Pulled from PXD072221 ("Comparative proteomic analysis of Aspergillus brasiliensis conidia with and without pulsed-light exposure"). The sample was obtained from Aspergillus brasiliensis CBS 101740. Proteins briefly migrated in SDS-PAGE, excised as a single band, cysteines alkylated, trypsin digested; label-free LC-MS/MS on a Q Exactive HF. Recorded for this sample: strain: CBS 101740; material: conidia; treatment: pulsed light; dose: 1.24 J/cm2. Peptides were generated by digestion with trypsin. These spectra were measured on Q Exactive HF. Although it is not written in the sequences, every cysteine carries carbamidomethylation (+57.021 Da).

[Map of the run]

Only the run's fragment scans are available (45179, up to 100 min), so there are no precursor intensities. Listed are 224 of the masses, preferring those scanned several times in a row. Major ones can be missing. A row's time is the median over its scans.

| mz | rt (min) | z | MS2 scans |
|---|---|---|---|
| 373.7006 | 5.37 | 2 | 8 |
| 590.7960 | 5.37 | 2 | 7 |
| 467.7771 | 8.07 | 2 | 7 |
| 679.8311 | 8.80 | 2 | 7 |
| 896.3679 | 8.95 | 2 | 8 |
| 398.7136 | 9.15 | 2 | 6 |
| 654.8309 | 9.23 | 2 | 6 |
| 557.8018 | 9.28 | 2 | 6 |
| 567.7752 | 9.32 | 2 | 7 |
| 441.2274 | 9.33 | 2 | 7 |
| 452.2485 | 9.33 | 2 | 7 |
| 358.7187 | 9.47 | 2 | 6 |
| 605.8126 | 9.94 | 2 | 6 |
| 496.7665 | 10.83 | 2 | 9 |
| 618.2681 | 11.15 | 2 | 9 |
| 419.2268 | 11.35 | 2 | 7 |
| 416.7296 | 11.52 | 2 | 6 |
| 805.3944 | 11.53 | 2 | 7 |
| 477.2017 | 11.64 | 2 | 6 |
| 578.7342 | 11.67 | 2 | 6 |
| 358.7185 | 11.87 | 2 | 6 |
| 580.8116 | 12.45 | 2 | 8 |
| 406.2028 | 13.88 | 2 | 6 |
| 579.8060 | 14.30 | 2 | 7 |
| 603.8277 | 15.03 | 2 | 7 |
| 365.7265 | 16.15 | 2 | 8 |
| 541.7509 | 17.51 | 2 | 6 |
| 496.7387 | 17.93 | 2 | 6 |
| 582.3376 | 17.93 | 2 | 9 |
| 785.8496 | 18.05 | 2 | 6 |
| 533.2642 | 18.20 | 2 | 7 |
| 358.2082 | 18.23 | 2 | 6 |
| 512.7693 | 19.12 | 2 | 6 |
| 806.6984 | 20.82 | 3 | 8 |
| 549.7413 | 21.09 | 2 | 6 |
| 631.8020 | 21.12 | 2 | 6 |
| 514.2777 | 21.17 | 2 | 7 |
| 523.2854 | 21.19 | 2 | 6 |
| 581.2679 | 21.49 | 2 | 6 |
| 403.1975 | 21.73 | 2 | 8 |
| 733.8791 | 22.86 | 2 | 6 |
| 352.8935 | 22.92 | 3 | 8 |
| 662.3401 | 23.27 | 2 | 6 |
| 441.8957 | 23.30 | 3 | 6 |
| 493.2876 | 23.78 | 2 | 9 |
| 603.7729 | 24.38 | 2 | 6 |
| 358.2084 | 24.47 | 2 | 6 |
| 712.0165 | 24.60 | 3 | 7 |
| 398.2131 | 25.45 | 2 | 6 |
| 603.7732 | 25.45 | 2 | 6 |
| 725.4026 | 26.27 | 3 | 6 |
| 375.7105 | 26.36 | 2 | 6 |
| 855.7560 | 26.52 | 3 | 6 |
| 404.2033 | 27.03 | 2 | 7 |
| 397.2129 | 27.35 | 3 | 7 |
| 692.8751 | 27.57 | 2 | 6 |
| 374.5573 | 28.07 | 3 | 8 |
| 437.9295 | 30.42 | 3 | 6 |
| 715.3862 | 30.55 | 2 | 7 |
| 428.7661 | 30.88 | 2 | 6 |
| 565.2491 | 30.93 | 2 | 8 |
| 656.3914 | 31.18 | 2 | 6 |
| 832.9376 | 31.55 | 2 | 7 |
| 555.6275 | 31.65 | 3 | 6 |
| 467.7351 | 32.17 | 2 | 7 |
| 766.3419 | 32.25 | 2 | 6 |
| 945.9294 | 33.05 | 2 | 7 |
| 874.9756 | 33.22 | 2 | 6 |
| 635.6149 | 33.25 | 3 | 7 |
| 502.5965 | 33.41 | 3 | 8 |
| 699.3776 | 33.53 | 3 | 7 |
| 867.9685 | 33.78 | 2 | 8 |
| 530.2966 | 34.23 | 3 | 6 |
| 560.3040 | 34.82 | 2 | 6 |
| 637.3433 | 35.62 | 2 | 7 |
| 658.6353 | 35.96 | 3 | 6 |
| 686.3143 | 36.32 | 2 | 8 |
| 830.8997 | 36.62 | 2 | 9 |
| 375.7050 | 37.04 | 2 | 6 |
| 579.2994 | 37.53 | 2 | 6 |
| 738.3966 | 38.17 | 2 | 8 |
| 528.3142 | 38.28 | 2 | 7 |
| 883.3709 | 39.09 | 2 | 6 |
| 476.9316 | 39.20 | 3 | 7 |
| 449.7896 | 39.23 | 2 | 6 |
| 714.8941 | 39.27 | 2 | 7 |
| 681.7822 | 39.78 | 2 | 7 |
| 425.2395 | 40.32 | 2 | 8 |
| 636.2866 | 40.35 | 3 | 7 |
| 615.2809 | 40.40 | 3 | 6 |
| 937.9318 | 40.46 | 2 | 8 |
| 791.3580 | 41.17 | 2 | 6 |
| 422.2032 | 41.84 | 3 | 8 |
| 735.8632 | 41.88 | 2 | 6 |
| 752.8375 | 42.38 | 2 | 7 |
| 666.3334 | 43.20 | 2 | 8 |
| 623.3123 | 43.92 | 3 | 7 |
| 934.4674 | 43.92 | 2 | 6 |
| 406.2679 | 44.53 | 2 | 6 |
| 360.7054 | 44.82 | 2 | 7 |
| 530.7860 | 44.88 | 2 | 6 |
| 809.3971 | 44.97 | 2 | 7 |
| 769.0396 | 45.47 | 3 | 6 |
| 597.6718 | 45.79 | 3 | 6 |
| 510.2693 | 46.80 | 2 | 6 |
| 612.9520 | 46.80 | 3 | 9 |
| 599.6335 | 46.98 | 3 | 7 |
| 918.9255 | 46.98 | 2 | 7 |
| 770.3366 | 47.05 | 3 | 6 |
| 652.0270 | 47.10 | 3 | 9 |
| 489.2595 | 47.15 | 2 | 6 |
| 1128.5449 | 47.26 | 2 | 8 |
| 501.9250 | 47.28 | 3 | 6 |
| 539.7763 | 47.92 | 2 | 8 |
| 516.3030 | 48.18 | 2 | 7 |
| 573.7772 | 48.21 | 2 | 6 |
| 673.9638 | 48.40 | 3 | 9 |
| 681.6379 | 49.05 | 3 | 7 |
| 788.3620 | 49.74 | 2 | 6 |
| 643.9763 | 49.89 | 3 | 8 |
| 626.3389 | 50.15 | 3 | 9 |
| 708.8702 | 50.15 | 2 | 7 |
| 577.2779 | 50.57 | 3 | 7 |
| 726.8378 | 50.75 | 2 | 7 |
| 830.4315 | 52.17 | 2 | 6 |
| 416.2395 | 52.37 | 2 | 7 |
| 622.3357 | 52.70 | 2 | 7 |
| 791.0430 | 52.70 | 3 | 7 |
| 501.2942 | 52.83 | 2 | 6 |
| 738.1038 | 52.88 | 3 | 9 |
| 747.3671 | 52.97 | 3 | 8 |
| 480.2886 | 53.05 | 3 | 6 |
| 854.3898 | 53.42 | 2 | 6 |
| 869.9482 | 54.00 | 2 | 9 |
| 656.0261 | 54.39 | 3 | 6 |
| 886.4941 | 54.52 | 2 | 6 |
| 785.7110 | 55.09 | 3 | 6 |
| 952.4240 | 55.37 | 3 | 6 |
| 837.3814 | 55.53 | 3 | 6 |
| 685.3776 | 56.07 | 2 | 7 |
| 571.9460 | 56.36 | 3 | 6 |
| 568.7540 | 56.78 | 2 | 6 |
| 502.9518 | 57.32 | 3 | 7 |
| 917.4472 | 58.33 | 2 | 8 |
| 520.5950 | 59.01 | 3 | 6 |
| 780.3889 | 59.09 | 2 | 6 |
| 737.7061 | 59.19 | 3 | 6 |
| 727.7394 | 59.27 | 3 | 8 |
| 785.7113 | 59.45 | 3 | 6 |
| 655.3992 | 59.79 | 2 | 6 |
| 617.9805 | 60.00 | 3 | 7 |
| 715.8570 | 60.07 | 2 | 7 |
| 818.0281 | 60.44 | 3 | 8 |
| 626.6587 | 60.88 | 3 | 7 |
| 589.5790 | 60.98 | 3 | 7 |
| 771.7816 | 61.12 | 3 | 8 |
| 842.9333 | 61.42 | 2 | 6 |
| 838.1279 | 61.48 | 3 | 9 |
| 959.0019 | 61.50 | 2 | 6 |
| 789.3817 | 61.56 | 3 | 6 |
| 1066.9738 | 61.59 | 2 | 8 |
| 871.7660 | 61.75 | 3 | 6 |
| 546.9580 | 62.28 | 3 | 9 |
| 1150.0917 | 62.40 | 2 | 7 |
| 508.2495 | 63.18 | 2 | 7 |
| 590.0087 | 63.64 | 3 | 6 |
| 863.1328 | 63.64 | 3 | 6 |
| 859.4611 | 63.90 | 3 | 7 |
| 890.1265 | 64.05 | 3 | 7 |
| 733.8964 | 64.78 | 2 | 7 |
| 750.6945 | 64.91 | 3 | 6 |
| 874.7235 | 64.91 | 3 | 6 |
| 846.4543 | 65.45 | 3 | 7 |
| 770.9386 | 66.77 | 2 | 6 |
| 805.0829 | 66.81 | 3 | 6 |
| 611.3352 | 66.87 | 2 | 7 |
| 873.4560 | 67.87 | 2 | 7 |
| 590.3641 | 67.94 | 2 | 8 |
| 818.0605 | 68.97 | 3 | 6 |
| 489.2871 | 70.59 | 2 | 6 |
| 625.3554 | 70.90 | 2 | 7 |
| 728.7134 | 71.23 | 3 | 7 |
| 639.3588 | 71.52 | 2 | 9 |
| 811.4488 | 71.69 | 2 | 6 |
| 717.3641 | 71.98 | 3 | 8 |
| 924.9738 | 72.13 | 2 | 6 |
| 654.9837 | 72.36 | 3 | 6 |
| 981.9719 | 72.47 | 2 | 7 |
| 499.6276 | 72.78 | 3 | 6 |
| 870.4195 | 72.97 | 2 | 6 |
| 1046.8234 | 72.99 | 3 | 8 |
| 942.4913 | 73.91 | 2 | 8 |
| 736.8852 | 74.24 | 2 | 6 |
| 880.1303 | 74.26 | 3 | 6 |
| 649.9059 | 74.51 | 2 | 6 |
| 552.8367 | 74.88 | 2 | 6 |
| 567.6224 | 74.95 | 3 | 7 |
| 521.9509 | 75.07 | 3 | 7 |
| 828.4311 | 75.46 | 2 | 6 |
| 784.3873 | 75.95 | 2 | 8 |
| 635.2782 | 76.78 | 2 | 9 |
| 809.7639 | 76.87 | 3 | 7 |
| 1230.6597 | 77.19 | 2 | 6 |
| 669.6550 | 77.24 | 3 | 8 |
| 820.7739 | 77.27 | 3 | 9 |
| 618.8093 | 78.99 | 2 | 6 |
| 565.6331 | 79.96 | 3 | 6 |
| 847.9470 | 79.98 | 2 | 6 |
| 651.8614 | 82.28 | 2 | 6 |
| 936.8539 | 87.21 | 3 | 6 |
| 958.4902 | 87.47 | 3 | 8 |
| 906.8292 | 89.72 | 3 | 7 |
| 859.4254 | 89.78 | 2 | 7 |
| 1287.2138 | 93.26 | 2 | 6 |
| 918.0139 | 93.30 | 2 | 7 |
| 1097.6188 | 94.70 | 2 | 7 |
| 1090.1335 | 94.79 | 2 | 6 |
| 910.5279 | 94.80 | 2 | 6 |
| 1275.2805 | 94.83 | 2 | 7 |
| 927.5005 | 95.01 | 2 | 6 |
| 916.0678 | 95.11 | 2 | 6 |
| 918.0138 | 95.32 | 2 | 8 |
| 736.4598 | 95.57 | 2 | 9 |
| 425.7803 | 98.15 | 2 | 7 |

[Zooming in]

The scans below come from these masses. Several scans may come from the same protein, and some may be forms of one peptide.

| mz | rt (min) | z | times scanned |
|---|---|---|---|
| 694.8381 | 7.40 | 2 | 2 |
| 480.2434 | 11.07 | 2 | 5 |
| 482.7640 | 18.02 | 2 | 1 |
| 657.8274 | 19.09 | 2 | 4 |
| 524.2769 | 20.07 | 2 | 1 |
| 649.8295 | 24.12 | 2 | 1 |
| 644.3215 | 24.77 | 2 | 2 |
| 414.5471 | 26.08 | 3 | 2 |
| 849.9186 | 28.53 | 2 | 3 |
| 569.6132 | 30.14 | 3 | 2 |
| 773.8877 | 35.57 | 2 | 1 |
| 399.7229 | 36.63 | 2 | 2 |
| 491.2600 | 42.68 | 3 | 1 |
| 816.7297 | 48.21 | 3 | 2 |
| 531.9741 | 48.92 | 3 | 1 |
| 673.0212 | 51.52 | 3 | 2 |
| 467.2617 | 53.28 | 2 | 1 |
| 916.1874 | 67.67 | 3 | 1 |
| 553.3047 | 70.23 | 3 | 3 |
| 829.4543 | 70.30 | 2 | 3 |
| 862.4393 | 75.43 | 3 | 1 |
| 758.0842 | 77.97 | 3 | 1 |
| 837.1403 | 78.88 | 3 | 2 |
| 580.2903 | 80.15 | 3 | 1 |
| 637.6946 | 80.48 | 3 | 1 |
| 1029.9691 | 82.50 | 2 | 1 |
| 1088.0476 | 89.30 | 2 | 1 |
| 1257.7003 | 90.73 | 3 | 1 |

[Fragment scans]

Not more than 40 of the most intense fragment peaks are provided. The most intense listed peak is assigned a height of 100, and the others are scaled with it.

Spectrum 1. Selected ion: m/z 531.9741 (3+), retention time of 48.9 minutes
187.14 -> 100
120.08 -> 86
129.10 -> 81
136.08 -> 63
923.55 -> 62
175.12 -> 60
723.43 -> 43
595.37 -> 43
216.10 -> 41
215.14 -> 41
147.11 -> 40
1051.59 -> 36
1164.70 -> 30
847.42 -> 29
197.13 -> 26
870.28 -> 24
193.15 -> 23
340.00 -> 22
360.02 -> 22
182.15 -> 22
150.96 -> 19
Putative IDs:
* ITSQLQSLQGLHLR, very high
Peak annotations:
175.12 y1
187.14 a2
197.13 b2-H2O
215.14 b2
216.10 SQ internal
595.37 y5
723.43 y6
923.55 y8
1051.59 y9
1164.70 y10

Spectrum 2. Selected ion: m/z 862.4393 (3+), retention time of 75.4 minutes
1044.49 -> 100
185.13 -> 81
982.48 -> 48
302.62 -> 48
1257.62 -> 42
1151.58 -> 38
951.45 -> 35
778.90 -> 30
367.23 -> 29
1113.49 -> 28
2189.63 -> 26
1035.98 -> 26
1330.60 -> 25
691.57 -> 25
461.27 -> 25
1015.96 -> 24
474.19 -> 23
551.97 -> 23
Putative IDs:
* IAVTIGETEDAEVFKTYETAIER, high
Peak annotations:
185.13 b2
367.23 b4-H2O
778.90 y13 2+
951.45 y16 2+
982.48 y8
1035.98 y18-NH3 2+
1044.49 y18 2+
1151.58 y20 2+
1257.62 y10

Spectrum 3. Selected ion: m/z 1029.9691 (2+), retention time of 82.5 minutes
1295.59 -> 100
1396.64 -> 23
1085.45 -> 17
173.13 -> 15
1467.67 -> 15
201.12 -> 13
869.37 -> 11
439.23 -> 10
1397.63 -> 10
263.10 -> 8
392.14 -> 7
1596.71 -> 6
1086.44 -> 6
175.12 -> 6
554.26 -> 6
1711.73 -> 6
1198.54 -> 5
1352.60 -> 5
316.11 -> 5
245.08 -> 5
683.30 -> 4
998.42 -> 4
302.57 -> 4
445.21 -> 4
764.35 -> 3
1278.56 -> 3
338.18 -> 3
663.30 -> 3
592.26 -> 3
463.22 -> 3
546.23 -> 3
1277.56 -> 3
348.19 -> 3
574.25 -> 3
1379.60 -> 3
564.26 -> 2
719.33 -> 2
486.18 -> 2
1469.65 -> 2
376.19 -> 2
Putative IDs:
* SLFDEATPISEWEDTYR, very high
Peak annotations:
173.13 a2
175.12 y1
201.12 b2
245.08 DE internal
263.10 FD internal
316.11 DEA internal
338.18 y2
348.19 b3
376.19 LFD internal
392.14 FDE internal
439.23 y3
445.21 b4-H2O
463.22 b4
554.26 y4
574.25 b5-H2O
592.26 b5
663.30 b6
683.30 y5
764.35 b7
869.37 y6
998.42 y7
1085.45 y8
1198.54 y9
1277.56 y10-H2O
1278.56 y10-NH3
1295.59 y10
1379.60 y11-NH3
1396.64 y11
1467.67 y12
1596.71 y13
1711.73 y14

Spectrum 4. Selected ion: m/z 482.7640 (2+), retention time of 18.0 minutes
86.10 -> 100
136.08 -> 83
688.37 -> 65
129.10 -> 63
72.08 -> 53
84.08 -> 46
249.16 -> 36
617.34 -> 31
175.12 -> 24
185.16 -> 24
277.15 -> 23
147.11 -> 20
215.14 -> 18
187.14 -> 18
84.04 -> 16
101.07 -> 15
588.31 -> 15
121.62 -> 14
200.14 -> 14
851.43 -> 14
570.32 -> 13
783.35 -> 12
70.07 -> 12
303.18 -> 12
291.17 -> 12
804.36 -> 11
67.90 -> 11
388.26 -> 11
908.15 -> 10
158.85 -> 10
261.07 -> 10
Putative IDs:
* LYASQVAGR, very high
Peak annotations:
72.08 imm. V
84.04 imm. Q-NH3
86.10 imm. L/I
101.07 imm. Q
136.08 imm. Y
175.12 y1
249.16 a2
277.15 b2
303.18 y3
617.34 y6
688.37 y7
851.43 y8

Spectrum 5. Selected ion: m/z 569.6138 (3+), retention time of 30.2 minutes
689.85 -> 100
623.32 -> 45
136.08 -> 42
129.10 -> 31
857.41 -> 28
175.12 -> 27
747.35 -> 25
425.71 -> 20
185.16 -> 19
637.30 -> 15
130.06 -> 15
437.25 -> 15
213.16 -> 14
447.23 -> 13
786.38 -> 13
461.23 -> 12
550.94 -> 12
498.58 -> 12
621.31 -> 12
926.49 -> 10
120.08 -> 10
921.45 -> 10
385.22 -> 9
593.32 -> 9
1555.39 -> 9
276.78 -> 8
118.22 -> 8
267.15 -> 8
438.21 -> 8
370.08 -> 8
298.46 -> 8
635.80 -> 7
Putative IDs:
* GGVDHRLDAYGEVYR, very high
Peak annotations:
136.08 imm. Y
175.12 y1
425.71 b8 2+
437.25 y3
461.23 b9 2+
621.31 y10 2+
623.32 y5
635.80 b12 2+
689.85 y11 2+
747.35 y12 2+
786.38 y6
857.41 y7
921.45 b9

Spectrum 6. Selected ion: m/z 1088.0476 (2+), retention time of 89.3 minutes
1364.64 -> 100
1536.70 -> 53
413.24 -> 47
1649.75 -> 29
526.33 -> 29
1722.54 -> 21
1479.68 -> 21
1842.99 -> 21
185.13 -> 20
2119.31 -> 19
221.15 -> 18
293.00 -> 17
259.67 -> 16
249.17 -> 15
Putative IDs:
* AILDLIGDPEELWSDYGIR, high
Peak annotations:
185.13 b2
413.24 b4
526.33 b5
1364.64 y11
1479.68 y12
1536.70 y13
1649.75 y14

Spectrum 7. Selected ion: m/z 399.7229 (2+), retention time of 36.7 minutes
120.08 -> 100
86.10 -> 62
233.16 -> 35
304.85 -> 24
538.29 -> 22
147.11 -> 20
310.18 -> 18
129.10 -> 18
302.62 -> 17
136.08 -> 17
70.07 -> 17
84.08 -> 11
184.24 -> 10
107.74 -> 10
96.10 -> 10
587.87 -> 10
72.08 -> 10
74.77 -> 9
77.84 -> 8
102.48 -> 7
Putative IDs: not identified

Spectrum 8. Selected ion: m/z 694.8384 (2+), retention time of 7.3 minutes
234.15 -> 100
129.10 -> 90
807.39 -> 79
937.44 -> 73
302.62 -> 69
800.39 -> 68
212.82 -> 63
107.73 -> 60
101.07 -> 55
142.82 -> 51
Putative IDs:
* VSQHHFAYNASK, high
Peak annotations:
101.07 imm. Q
129.10 y1-H2O
234.15 y2
800.39 y7
807.39 b7
937.44 y8

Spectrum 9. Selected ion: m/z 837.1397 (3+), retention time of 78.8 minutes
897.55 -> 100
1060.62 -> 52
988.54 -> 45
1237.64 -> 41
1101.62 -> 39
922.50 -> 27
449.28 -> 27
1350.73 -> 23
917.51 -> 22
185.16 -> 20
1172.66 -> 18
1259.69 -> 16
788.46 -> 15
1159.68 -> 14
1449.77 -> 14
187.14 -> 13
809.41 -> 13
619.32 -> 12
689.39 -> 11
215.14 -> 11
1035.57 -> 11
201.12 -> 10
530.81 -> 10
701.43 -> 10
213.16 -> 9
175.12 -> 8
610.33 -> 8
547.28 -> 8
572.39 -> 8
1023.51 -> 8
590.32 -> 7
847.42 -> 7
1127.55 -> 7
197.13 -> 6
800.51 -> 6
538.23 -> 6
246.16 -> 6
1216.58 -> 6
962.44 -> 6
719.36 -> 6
Putative IDs:
* TLTAVHDAILSDLVYPVEIVGKR, very high
Peak annotations:
175.12 y1
185.16 LV-CO internal
187.14 a2
197.13 b2-H2O
201.12 LS internal
213.16 LV internal
215.14 b2
449.28 y8 2+
530.81 y9 2+
572.39 y5
619.32 b12 2+
701.43 y6
800.51 y7
809.41 b8
897.55 y8
922.50 b9
1060.62 y9
1159.68 y10
1237.64 b12
1350.73 b13
Another precursor seems to contribute: VSGGNSALAEVVNSLTR (2+, m/z 837.45): y5 590.32, y6 689.39, y7 788.46, y9 988.54, y10 1101.62, y11 1172.66, y12 1259.69

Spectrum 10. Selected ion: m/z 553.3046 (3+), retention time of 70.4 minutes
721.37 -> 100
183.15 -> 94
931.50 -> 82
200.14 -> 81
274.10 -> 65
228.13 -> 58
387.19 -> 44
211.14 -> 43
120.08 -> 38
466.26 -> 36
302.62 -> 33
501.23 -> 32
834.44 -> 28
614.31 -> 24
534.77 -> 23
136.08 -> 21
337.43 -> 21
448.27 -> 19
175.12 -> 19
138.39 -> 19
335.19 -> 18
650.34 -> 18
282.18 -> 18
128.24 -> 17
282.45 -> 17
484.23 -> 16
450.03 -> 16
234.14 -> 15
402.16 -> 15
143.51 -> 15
Putative IDs:
* NISGEIIPIASDITSK, very high
Peak annotations:
183.15 IP-CO internal
200.14 a2
211.14 IP internal
228.13 b2
234.14 y2
274.10 SGE internal
282.18 PIA internal
335.19 y3
387.19 ISGE internal
448.27 y4
466.26 y9 2+
501.23 b5
614.31 b6
650.34 y6
721.37 y7
834.44 y8
931.50 y9

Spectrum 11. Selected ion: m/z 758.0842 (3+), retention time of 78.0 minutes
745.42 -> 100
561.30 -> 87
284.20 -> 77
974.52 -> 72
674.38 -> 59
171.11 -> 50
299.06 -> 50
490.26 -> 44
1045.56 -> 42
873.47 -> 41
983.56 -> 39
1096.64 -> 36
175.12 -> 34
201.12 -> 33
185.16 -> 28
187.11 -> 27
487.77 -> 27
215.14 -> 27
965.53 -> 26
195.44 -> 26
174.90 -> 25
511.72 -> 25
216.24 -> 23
Putative IDs:
* VALITGGGSGIGLMATQALATNGAK, high
Peak annotations:
171.11 b2
201.12 y2-NH3
215.14 IT internal
284.20 b3
487.77 y10 2+
490.26 y5
561.30 y6
674.38 y7
745.42 y8
873.47 y9
965.53 b12-H2O
974.52 y10
983.56 b12
1045.56 y11
1096.64 b13

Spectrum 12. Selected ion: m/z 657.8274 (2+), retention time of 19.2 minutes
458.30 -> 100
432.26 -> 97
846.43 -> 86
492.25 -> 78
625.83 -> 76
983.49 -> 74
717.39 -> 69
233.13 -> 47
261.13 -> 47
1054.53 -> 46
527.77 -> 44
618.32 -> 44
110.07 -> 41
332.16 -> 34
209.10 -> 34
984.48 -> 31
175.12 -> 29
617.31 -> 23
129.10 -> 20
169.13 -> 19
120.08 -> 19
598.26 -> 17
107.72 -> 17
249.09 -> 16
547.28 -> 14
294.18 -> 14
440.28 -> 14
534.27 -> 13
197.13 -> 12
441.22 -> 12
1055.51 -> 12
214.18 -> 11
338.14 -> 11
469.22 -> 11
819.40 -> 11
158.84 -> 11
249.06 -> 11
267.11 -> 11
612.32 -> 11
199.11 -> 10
Putative IDs:
* M[Oxidation]LAHEVADSGLR, very high
Peak annotations:
110.07 imm. H
175.12 y1
197.13 b2-CH4SO
209.10 AH internal
233.13 a2
261.13 b2
267.11 HE internal
332.16 b3
338.14 AHE internal
432.26 y4
469.22 b4
492.25 y9 2+
527.77 y10 2+
534.27 b5-CH4SO
547.28 y5
598.26 b5
618.32 y6
625.83 prec-CH4SO 2+
717.39 y7
819.40 b8-CH4SO
846.43 y8
983.49 y9
1054.53 y10

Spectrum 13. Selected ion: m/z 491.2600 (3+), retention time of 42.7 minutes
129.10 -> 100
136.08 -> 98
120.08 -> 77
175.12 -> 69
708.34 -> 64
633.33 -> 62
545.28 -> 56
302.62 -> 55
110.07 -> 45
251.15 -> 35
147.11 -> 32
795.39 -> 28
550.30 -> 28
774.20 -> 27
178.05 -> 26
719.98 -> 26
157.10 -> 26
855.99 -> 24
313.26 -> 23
Putative IDs:
* HLDLATIYQNQR, high
Peak annotations:
110.07 imm. H
136.08 imm. Y
175.12 y1
251.15 b2
545.28 y4
550.30 b5
633.33 b6-H2O
708.34 y5

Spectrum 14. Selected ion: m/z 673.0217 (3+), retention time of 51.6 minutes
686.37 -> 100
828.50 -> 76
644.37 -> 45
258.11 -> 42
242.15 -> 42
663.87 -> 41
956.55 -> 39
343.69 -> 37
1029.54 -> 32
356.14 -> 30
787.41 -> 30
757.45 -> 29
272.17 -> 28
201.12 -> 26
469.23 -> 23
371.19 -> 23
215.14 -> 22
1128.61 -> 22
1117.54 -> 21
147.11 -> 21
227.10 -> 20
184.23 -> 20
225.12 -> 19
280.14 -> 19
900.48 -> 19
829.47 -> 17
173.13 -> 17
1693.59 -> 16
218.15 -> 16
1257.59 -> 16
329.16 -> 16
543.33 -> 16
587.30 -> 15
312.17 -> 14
Putative IDs:
* IQENFKEVELTPEEIAK, very high
Peak annotations:
147.11 y1
201.12 y2-NH3
215.14 LT internal
218.15 y2
225.12 b2-NH3
227.10 PE internal
242.15 b2
258.11 QE internal
343.69 y6 2+
356.14 PEE internal
371.19 b3
469.23 PEEI internal
686.37 y6
787.41 y7
1029.54 y9
1117.54 b9
1128.61 y10

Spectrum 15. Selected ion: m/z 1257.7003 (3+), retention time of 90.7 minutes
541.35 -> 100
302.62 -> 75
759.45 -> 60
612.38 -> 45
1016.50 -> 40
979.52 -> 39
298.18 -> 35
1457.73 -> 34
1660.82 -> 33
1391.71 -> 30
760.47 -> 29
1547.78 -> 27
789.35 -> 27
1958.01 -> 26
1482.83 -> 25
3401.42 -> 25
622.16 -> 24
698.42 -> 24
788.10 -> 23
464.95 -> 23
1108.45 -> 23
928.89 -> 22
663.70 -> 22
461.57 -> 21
Putative IDs: none found

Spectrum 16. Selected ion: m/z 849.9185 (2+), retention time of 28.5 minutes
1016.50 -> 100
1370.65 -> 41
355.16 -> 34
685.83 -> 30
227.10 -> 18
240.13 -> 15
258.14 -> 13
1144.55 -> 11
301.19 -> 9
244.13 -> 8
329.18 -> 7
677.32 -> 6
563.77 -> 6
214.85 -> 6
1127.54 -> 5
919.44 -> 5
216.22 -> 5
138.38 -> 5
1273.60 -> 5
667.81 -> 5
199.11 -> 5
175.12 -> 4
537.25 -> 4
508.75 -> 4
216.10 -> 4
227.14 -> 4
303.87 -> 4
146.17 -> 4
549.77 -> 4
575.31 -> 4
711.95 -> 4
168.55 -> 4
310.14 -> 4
Putative IDs:
* ISGAPEQPTENSELAR, very high
Peak annotations:
175.12 y1
199.11 PT internal
216.10 SGA internal
227.10 PE internal
240.13 b3-H2O
258.14 b3
301.19 a4
329.18 b4
355.16 PEQ internal
508.75 y9 2+
563.77 y10-H2O 2+
575.31 y5
677.32 y12-NH3 2+
685.83 y12 2+
919.44 y8
1016.50 y9
1127.54 y10-NH3
1144.55 y10
1273.60 y11
1370.65 y12

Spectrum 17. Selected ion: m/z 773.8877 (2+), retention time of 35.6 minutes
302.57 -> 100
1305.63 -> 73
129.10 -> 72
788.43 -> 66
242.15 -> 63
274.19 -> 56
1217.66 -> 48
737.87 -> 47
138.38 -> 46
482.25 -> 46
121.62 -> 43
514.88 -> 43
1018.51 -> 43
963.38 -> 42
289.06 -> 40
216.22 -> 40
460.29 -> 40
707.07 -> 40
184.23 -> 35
Putative IDs:
* IQASETEVNDVVSR, high
Peak annotations:
242.15 b2
460.29 y4
788.43 y7
1018.51 y9
1305.63 y12

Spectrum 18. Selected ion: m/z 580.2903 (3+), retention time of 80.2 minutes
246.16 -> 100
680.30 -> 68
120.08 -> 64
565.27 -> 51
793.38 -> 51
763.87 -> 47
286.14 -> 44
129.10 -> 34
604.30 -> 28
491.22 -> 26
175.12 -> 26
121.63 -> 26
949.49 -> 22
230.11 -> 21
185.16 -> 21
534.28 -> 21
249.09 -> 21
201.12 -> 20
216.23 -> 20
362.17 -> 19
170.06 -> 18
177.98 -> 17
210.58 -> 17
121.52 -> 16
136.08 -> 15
Putative IDs:
* TM[Oxidation]LELITQLDGFDAR, high
Peak annotations:
120.08 imm. F
175.12 y1
230.11 TQ internal
246.16 y2
249.09 b2
286.14 LDG internal
362.17 b3
491.22 b4
565.27 y5
604.30 b5
680.30 y6
793.38 y7

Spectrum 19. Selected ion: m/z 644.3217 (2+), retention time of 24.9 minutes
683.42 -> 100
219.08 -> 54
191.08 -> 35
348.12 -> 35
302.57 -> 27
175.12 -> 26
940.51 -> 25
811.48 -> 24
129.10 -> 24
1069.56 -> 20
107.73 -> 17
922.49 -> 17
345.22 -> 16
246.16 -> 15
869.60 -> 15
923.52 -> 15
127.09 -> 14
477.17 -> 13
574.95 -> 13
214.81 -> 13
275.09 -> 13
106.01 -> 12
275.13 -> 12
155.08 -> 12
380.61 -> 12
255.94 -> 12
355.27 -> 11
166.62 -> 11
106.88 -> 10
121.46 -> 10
Putative IDs:
* M[Oxidation]AEEQPLQVAR, very high
Peak annotations:
155.08 b2-CH4SO
175.12 y1
191.08 a2
219.08 b2
246.16 y2
345.22 y3
348.12 b3
477.17 b4
683.42 y6
811.48 y7
940.51 y8
1069.56 y9

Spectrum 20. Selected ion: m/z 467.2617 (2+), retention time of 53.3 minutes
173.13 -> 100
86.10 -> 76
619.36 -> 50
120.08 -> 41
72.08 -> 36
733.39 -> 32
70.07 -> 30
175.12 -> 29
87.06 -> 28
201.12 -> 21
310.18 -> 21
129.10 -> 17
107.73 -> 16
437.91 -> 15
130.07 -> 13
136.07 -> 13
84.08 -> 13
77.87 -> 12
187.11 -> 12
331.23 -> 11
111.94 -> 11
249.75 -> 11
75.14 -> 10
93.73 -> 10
Putative IDs:
* SLNPFSLR, high
Peak annotations:
70.07 imm. P
86.10 imm. L/I
87.06 imm. N
120.08 imm. F
173.13 a2
175.12 y1
201.12 b2
310.18 y5 2+
619.36 y5
733.39 y6

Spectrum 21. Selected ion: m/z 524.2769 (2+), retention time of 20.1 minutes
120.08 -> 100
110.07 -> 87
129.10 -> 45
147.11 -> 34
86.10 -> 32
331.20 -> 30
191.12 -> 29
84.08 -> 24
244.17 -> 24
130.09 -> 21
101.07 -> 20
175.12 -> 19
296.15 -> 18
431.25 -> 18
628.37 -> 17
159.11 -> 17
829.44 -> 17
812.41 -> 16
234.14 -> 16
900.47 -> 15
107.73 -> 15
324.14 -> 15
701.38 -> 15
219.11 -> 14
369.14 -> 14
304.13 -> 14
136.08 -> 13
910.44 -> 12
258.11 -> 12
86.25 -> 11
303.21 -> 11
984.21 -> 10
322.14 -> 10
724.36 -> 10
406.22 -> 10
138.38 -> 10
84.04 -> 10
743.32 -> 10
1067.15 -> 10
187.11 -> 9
Putative IDs:
* FAQEQISPK, very high
Peak annotations:
84.04 imm. E-H2O
84.08 imm. K-NH3
86.10 imm. L/I
101.07 imm. Q
120.08 imm. F
129.10 y1-H2O
130.09 y1-NH3
147.11 y1
191.12 a2
219.11 b2
244.17 y2
258.11 QE internal
331.20 y3
406.22 y7-H2O 2+
701.38 y6
812.41 y7-NH3
829.44 y7
900.47 y8

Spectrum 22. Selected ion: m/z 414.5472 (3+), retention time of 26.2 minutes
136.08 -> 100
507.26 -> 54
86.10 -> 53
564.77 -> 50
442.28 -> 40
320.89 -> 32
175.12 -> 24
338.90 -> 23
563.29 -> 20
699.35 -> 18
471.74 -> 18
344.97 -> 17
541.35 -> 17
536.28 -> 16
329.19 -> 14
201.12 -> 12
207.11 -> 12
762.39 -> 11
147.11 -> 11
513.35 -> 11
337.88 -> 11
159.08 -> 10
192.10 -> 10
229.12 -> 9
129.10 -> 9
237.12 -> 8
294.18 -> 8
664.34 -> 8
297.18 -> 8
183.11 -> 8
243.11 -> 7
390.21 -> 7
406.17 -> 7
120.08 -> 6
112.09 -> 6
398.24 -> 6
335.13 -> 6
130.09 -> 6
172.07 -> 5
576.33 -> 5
Putative IDs:
* LDAYGEVYRR, very high
Peak annotations:
86.10 imm. L/I
112.09 imm. R-NH3
136.08 imm. Y
175.12 y1
201.12 a2
229.12 b2
297.18 y4 2+
390.21 y6 2+
471.74 y7 2+
507.26 y8 2+
564.77 y9 2+
576.33 y4-NH3
762.39 y6-NH3

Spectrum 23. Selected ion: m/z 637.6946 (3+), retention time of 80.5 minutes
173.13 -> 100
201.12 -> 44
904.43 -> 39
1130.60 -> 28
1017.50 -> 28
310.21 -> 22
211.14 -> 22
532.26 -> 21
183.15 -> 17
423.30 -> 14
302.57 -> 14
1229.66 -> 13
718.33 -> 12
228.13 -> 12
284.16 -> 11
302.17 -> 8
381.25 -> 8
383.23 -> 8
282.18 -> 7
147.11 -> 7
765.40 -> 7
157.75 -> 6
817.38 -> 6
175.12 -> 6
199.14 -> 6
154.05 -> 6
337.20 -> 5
Putative IDs:
* TVTVAPLVLLSVADHYGR, very high
Peak annotations:
173.13 a2
175.12 y1
183.15 PL-CO internal
201.12 b2
211.14 PL internal
282.18 APL internal
284.16 b3-H2O
302.17 b3
310.21 PLV internal
381.25 VAPL internal
383.23 b4-H2O
423.30 PLVL internal
532.26 y4
718.33 y6
817.38 y7
904.43 y8
1017.50 y9
1130.60 y10
1229.66 y11

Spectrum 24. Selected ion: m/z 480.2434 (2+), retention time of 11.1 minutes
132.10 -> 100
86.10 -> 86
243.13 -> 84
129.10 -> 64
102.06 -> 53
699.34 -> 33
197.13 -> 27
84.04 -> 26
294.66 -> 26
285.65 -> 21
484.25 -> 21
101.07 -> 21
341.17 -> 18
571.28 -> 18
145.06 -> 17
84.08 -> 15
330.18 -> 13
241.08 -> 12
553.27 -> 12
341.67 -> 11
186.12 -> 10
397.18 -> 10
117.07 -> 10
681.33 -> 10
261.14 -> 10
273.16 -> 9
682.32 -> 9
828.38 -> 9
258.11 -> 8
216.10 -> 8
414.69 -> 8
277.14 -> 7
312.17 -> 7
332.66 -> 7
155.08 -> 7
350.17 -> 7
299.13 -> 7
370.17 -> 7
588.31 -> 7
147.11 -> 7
Putative IDs:
* SGKGPGSQEL, very high
Peak annotations:
84.04 imm. E-H2O
84.08 imm. K-NH3
86.10 imm. L/I
101.07 imm. Q
102.06 imm. E
117.07 a2
132.10 y1
145.06 b2
155.08 GP internal
186.12 GK internal
216.10 SQ internal
243.13 y2-H2O
258.11 QE internal
261.14 y2
273.16 b3
277.14 b7-H2O 2+
299.13 GPGS internal
312.17 b4-H2O
330.18 b4
341.17 b8-H2O 2+
350.17 b8 2+
370.17 PGSQ internal
414.69 b9 2+
484.25 b6
553.27 b7-H2O
571.28 b7
681.33 b8-H2O
699.34 b8
828.38 b9

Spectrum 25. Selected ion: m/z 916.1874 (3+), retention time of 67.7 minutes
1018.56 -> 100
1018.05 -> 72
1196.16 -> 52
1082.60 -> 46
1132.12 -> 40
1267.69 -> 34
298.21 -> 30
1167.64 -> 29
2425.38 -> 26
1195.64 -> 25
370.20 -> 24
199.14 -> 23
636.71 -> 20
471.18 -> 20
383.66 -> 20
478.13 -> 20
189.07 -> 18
Putative IDs: unknown

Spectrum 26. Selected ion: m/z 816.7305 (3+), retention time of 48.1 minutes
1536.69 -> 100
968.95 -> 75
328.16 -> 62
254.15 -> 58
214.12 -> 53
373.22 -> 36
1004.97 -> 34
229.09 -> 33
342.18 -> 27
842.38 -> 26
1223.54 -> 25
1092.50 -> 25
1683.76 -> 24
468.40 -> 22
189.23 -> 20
Putative IDs:
* VNNIAPGVFPSEMTAGESDEKQK, high
Peak annotations:
214.12 b2
229.09 NN internal
254.15 PGV internal
328.16 b3
342.18 NNI internal
842.38 y15 2+
968.95 y18 2+
1092.50 y10
1223.54 y11
1536.69 y14
1683.76 y15

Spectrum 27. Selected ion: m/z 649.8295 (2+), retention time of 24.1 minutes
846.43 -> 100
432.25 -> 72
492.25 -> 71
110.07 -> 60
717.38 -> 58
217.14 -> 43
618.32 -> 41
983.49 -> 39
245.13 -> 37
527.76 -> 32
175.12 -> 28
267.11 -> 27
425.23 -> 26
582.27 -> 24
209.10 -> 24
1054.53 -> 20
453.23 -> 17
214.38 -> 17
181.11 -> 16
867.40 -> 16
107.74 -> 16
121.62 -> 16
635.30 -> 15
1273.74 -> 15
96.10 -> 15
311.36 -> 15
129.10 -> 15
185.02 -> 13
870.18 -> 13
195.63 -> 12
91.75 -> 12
Compared with scan 12, this peptide measures about 16.00 Da lighter. Recurring here: scan 12's y4, y6, y7, y8, y9, y9 2+, y10 and y10 2+. Moved by the same mass: that scan's b2 to 245.13, b4 to 453.23, b5 to 582.27.
Putative IDs:
* MLAHEVADSGLR, very high
Peak annotations:
110.07 imm. H
175.12 y1
181.11 AH-CO internal
209.10 AH internal
217.14 a2
245.13 b2
267.11 HE internal
425.23 a4
432.25 y4
453.23 b4
492.25 y9 2+
527.76 y10 2+
582.27 b5
618.32 y6
717.38 y7
846.43 y8
867.40 b8
983.49 y9
1054.53 y10

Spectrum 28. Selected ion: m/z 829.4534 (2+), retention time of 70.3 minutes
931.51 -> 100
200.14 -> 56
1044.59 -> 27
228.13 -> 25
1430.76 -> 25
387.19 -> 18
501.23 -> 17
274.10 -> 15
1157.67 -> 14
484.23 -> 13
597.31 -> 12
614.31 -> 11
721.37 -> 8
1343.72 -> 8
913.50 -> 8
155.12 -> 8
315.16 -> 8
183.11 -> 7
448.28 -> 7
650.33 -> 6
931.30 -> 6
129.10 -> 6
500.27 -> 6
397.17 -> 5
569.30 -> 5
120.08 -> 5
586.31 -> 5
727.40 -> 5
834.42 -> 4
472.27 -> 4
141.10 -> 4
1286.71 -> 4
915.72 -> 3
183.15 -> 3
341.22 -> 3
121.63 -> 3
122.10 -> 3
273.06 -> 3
The same neutral mass as scan 10, at another charge and at about the same time. Shared peaks include scan 10's b2, b5, b6, y4, y6, y7 and y9.
Putative IDs:
* NISGEIIPIASDITSK, very high
Peak annotations:
129.10 y1-H2O
200.14 a2
228.13 b2
274.10 SGE internal
315.16 b3
387.19 ISGE internal
448.28 y4
501.23 b5
586.31 a6
614.31 b6
650.33 y6
721.37 y7
727.40 b7
913.50 y9-H2O
931.51 y9
1044.59 y10
1157.67 y11
1286.71 y12
1343.72 y13
1430.76 y14

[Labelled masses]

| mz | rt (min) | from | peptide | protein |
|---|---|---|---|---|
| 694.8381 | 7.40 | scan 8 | VSQHHFAYNASK | Uncharacterized protein (A0A1L9U4Y3) |
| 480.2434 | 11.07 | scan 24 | SGKGPGSQEL | Histone H2A (A0A1L9V393) |
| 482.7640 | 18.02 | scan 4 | LYASQVAGR | Short/branched chain specific acyl-CoA dehydrogenase, mitochondrial (A0A1L9URY6) |
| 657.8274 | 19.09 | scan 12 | M[Oxidation]LAHEVADSGLR | Uncharacterized protein (A0A1L9U4Y3) |
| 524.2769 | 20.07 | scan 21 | FAQEQISPK | Short/branched chain specific acyl-CoA dehydrogenase, mitochondrial (A0A1L9URY6) |
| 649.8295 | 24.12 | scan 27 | MLAHEVADSGLR | Uncharacterized protein (A0A1L9U4Y3) |
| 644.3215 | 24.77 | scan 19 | M[Oxidation]AEEQPLQVAR | 26S proteasome regulatory subunit 7 homolog (A0A1L9UVK0) |
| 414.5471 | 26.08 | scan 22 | LDAYGEVYRR | 40S ribosomal protein S7 (A0A1L9UWV4) |
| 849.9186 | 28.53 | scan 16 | ISGAPEQPTENSELAR | MPN domain-containing protein (A0A1L9UMY9) |
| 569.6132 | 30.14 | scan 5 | GGVDHRLDAYGEVYR | 40S ribosomal protein S7 (A0A1L9UWV4) |
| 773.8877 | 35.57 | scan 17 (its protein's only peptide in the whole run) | IQASETEVNDVVSR | Vacuolar transporter chaperone complex subunit 4 (A0A1L9U6S6) (rests on one peptide) |
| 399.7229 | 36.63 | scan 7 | unknown | - |
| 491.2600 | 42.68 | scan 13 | HLDLATIYQNQR | D-xylose reductase [NAD(P)H] (A0A1L9V0P7) |
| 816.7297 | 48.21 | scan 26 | VNNIAPGVFPSEMTAGESDEKQK | Uncharacterized protein (A0A1L9U4Y3) |
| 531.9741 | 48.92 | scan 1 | ITSQLQSLQGLHLR | MPN domain-containing protein (A0A1L9UMY9) |
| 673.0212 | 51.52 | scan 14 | IQENFKEVELTPEEIAK | D-xylose reductase [NAD(P)H] (A0A1L9V0P7) |
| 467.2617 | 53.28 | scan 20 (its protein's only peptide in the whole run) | SLNPFSLR | NEDD8-activating enzyme E1 regulatory subunit (A0A1L9V0N6) (rests on one peptide) |
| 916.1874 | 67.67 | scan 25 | unknown | - |
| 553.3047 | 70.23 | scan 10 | NISGEIIPIASDITSK | Uncharacterized protein (A0A1L9U4Y3) |
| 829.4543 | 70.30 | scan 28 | NISGEIIPIASDITSK | Uncharacterized protein (A0A1L9U4Y3) |
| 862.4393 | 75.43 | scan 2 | IAVTIGETEDAEVFKTYETAIER | Mannosyl-oligosaccharide glucosidase (A0A1L9UC48) |
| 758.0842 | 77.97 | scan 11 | VALITGGGSGIGLMATQALATNGAK | Uncharacterized protein (A0A1L9U4Y3) |
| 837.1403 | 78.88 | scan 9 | TLTAVHDAILSDLVYPVEIVGKR | 40S ribosomal protein S7 (A0A1L9UWV4) |
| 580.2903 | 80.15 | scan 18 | TM[Oxidation]LELITQLDGFDAR | 26S proteasome regulatory subunit 7 homolog (A0A1L9UVK0) |
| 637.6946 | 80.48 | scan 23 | TVTVAPLVLLSVADHYGR | MPN domain-containing protein (A0A1L9UMY9) |
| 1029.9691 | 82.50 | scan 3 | SLFDEATPISEWEDTYR | Uncharacterized protein (A0A1L9U4Y3) |
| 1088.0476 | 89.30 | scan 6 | AILDLIGDPEELWSDYGIR | Mannosyl-oligosaccharide glucosidase (A0A1L9UC48) |
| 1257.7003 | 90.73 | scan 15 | unknown | - |

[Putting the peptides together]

- Scans 1, 16 and 23: 3 peptides of MPN domain-containing protein (ASPBRDRAFT_123548, A0A1L9UMY9). These scans cover residues 15-32, 197-210 and 255-270 of its 356 residues.
- Scans 2 and 6: 2 peptides of Mannosyl-oligosaccharide glucosidase (ASPBRDRAFT_131651, A0A1L9UC48). These scans cover residues 614-636 and 689-707 of its 822 residues.
- Scans 3, 8, 10, 11, 12, 26, 27 and 28: 6 peptides of Uncharacterized protein (ASPBRDRAFT_137436, A0A1L9U4Y3). These scans cover residues 21-45, 66-81, 125-141, 184-195, 204-215 and 218-240 of its 294 residues.
- Scans 4 and 21: 2 peptides of Short/branched chain specific acyl-CoA dehydrogenase, mitochondrial (ASPBRDRAFT_39423, A0A1L9URY6). These scans cover residues 74-82 and 376-384 of its 438 residues.
- Scans 5, 9 and 22: 3 peptides of 40S ribosomal protein S7 (ASPBRDRAFT_38579, A0A1L9UWV4). These scans cover residues 125-147 and 168-183 of its 201 residues.
- Scans 13 and 14: 2 peptides of D-xylose reductase [NAD(P)H] (ASPBRDRAFT_141363, A0A1L9V0P7). These scans cover residues 44-55 and 277-293 of its 334 residues.
- Scans 18 and 19: 2 peptides of 26S proteasome regulatory subunit 7 homolog (ASPBRDRAFT_168694, A0A1L9UVK0). These scans cover residues 91-101 and 304-318 of its 439 residues.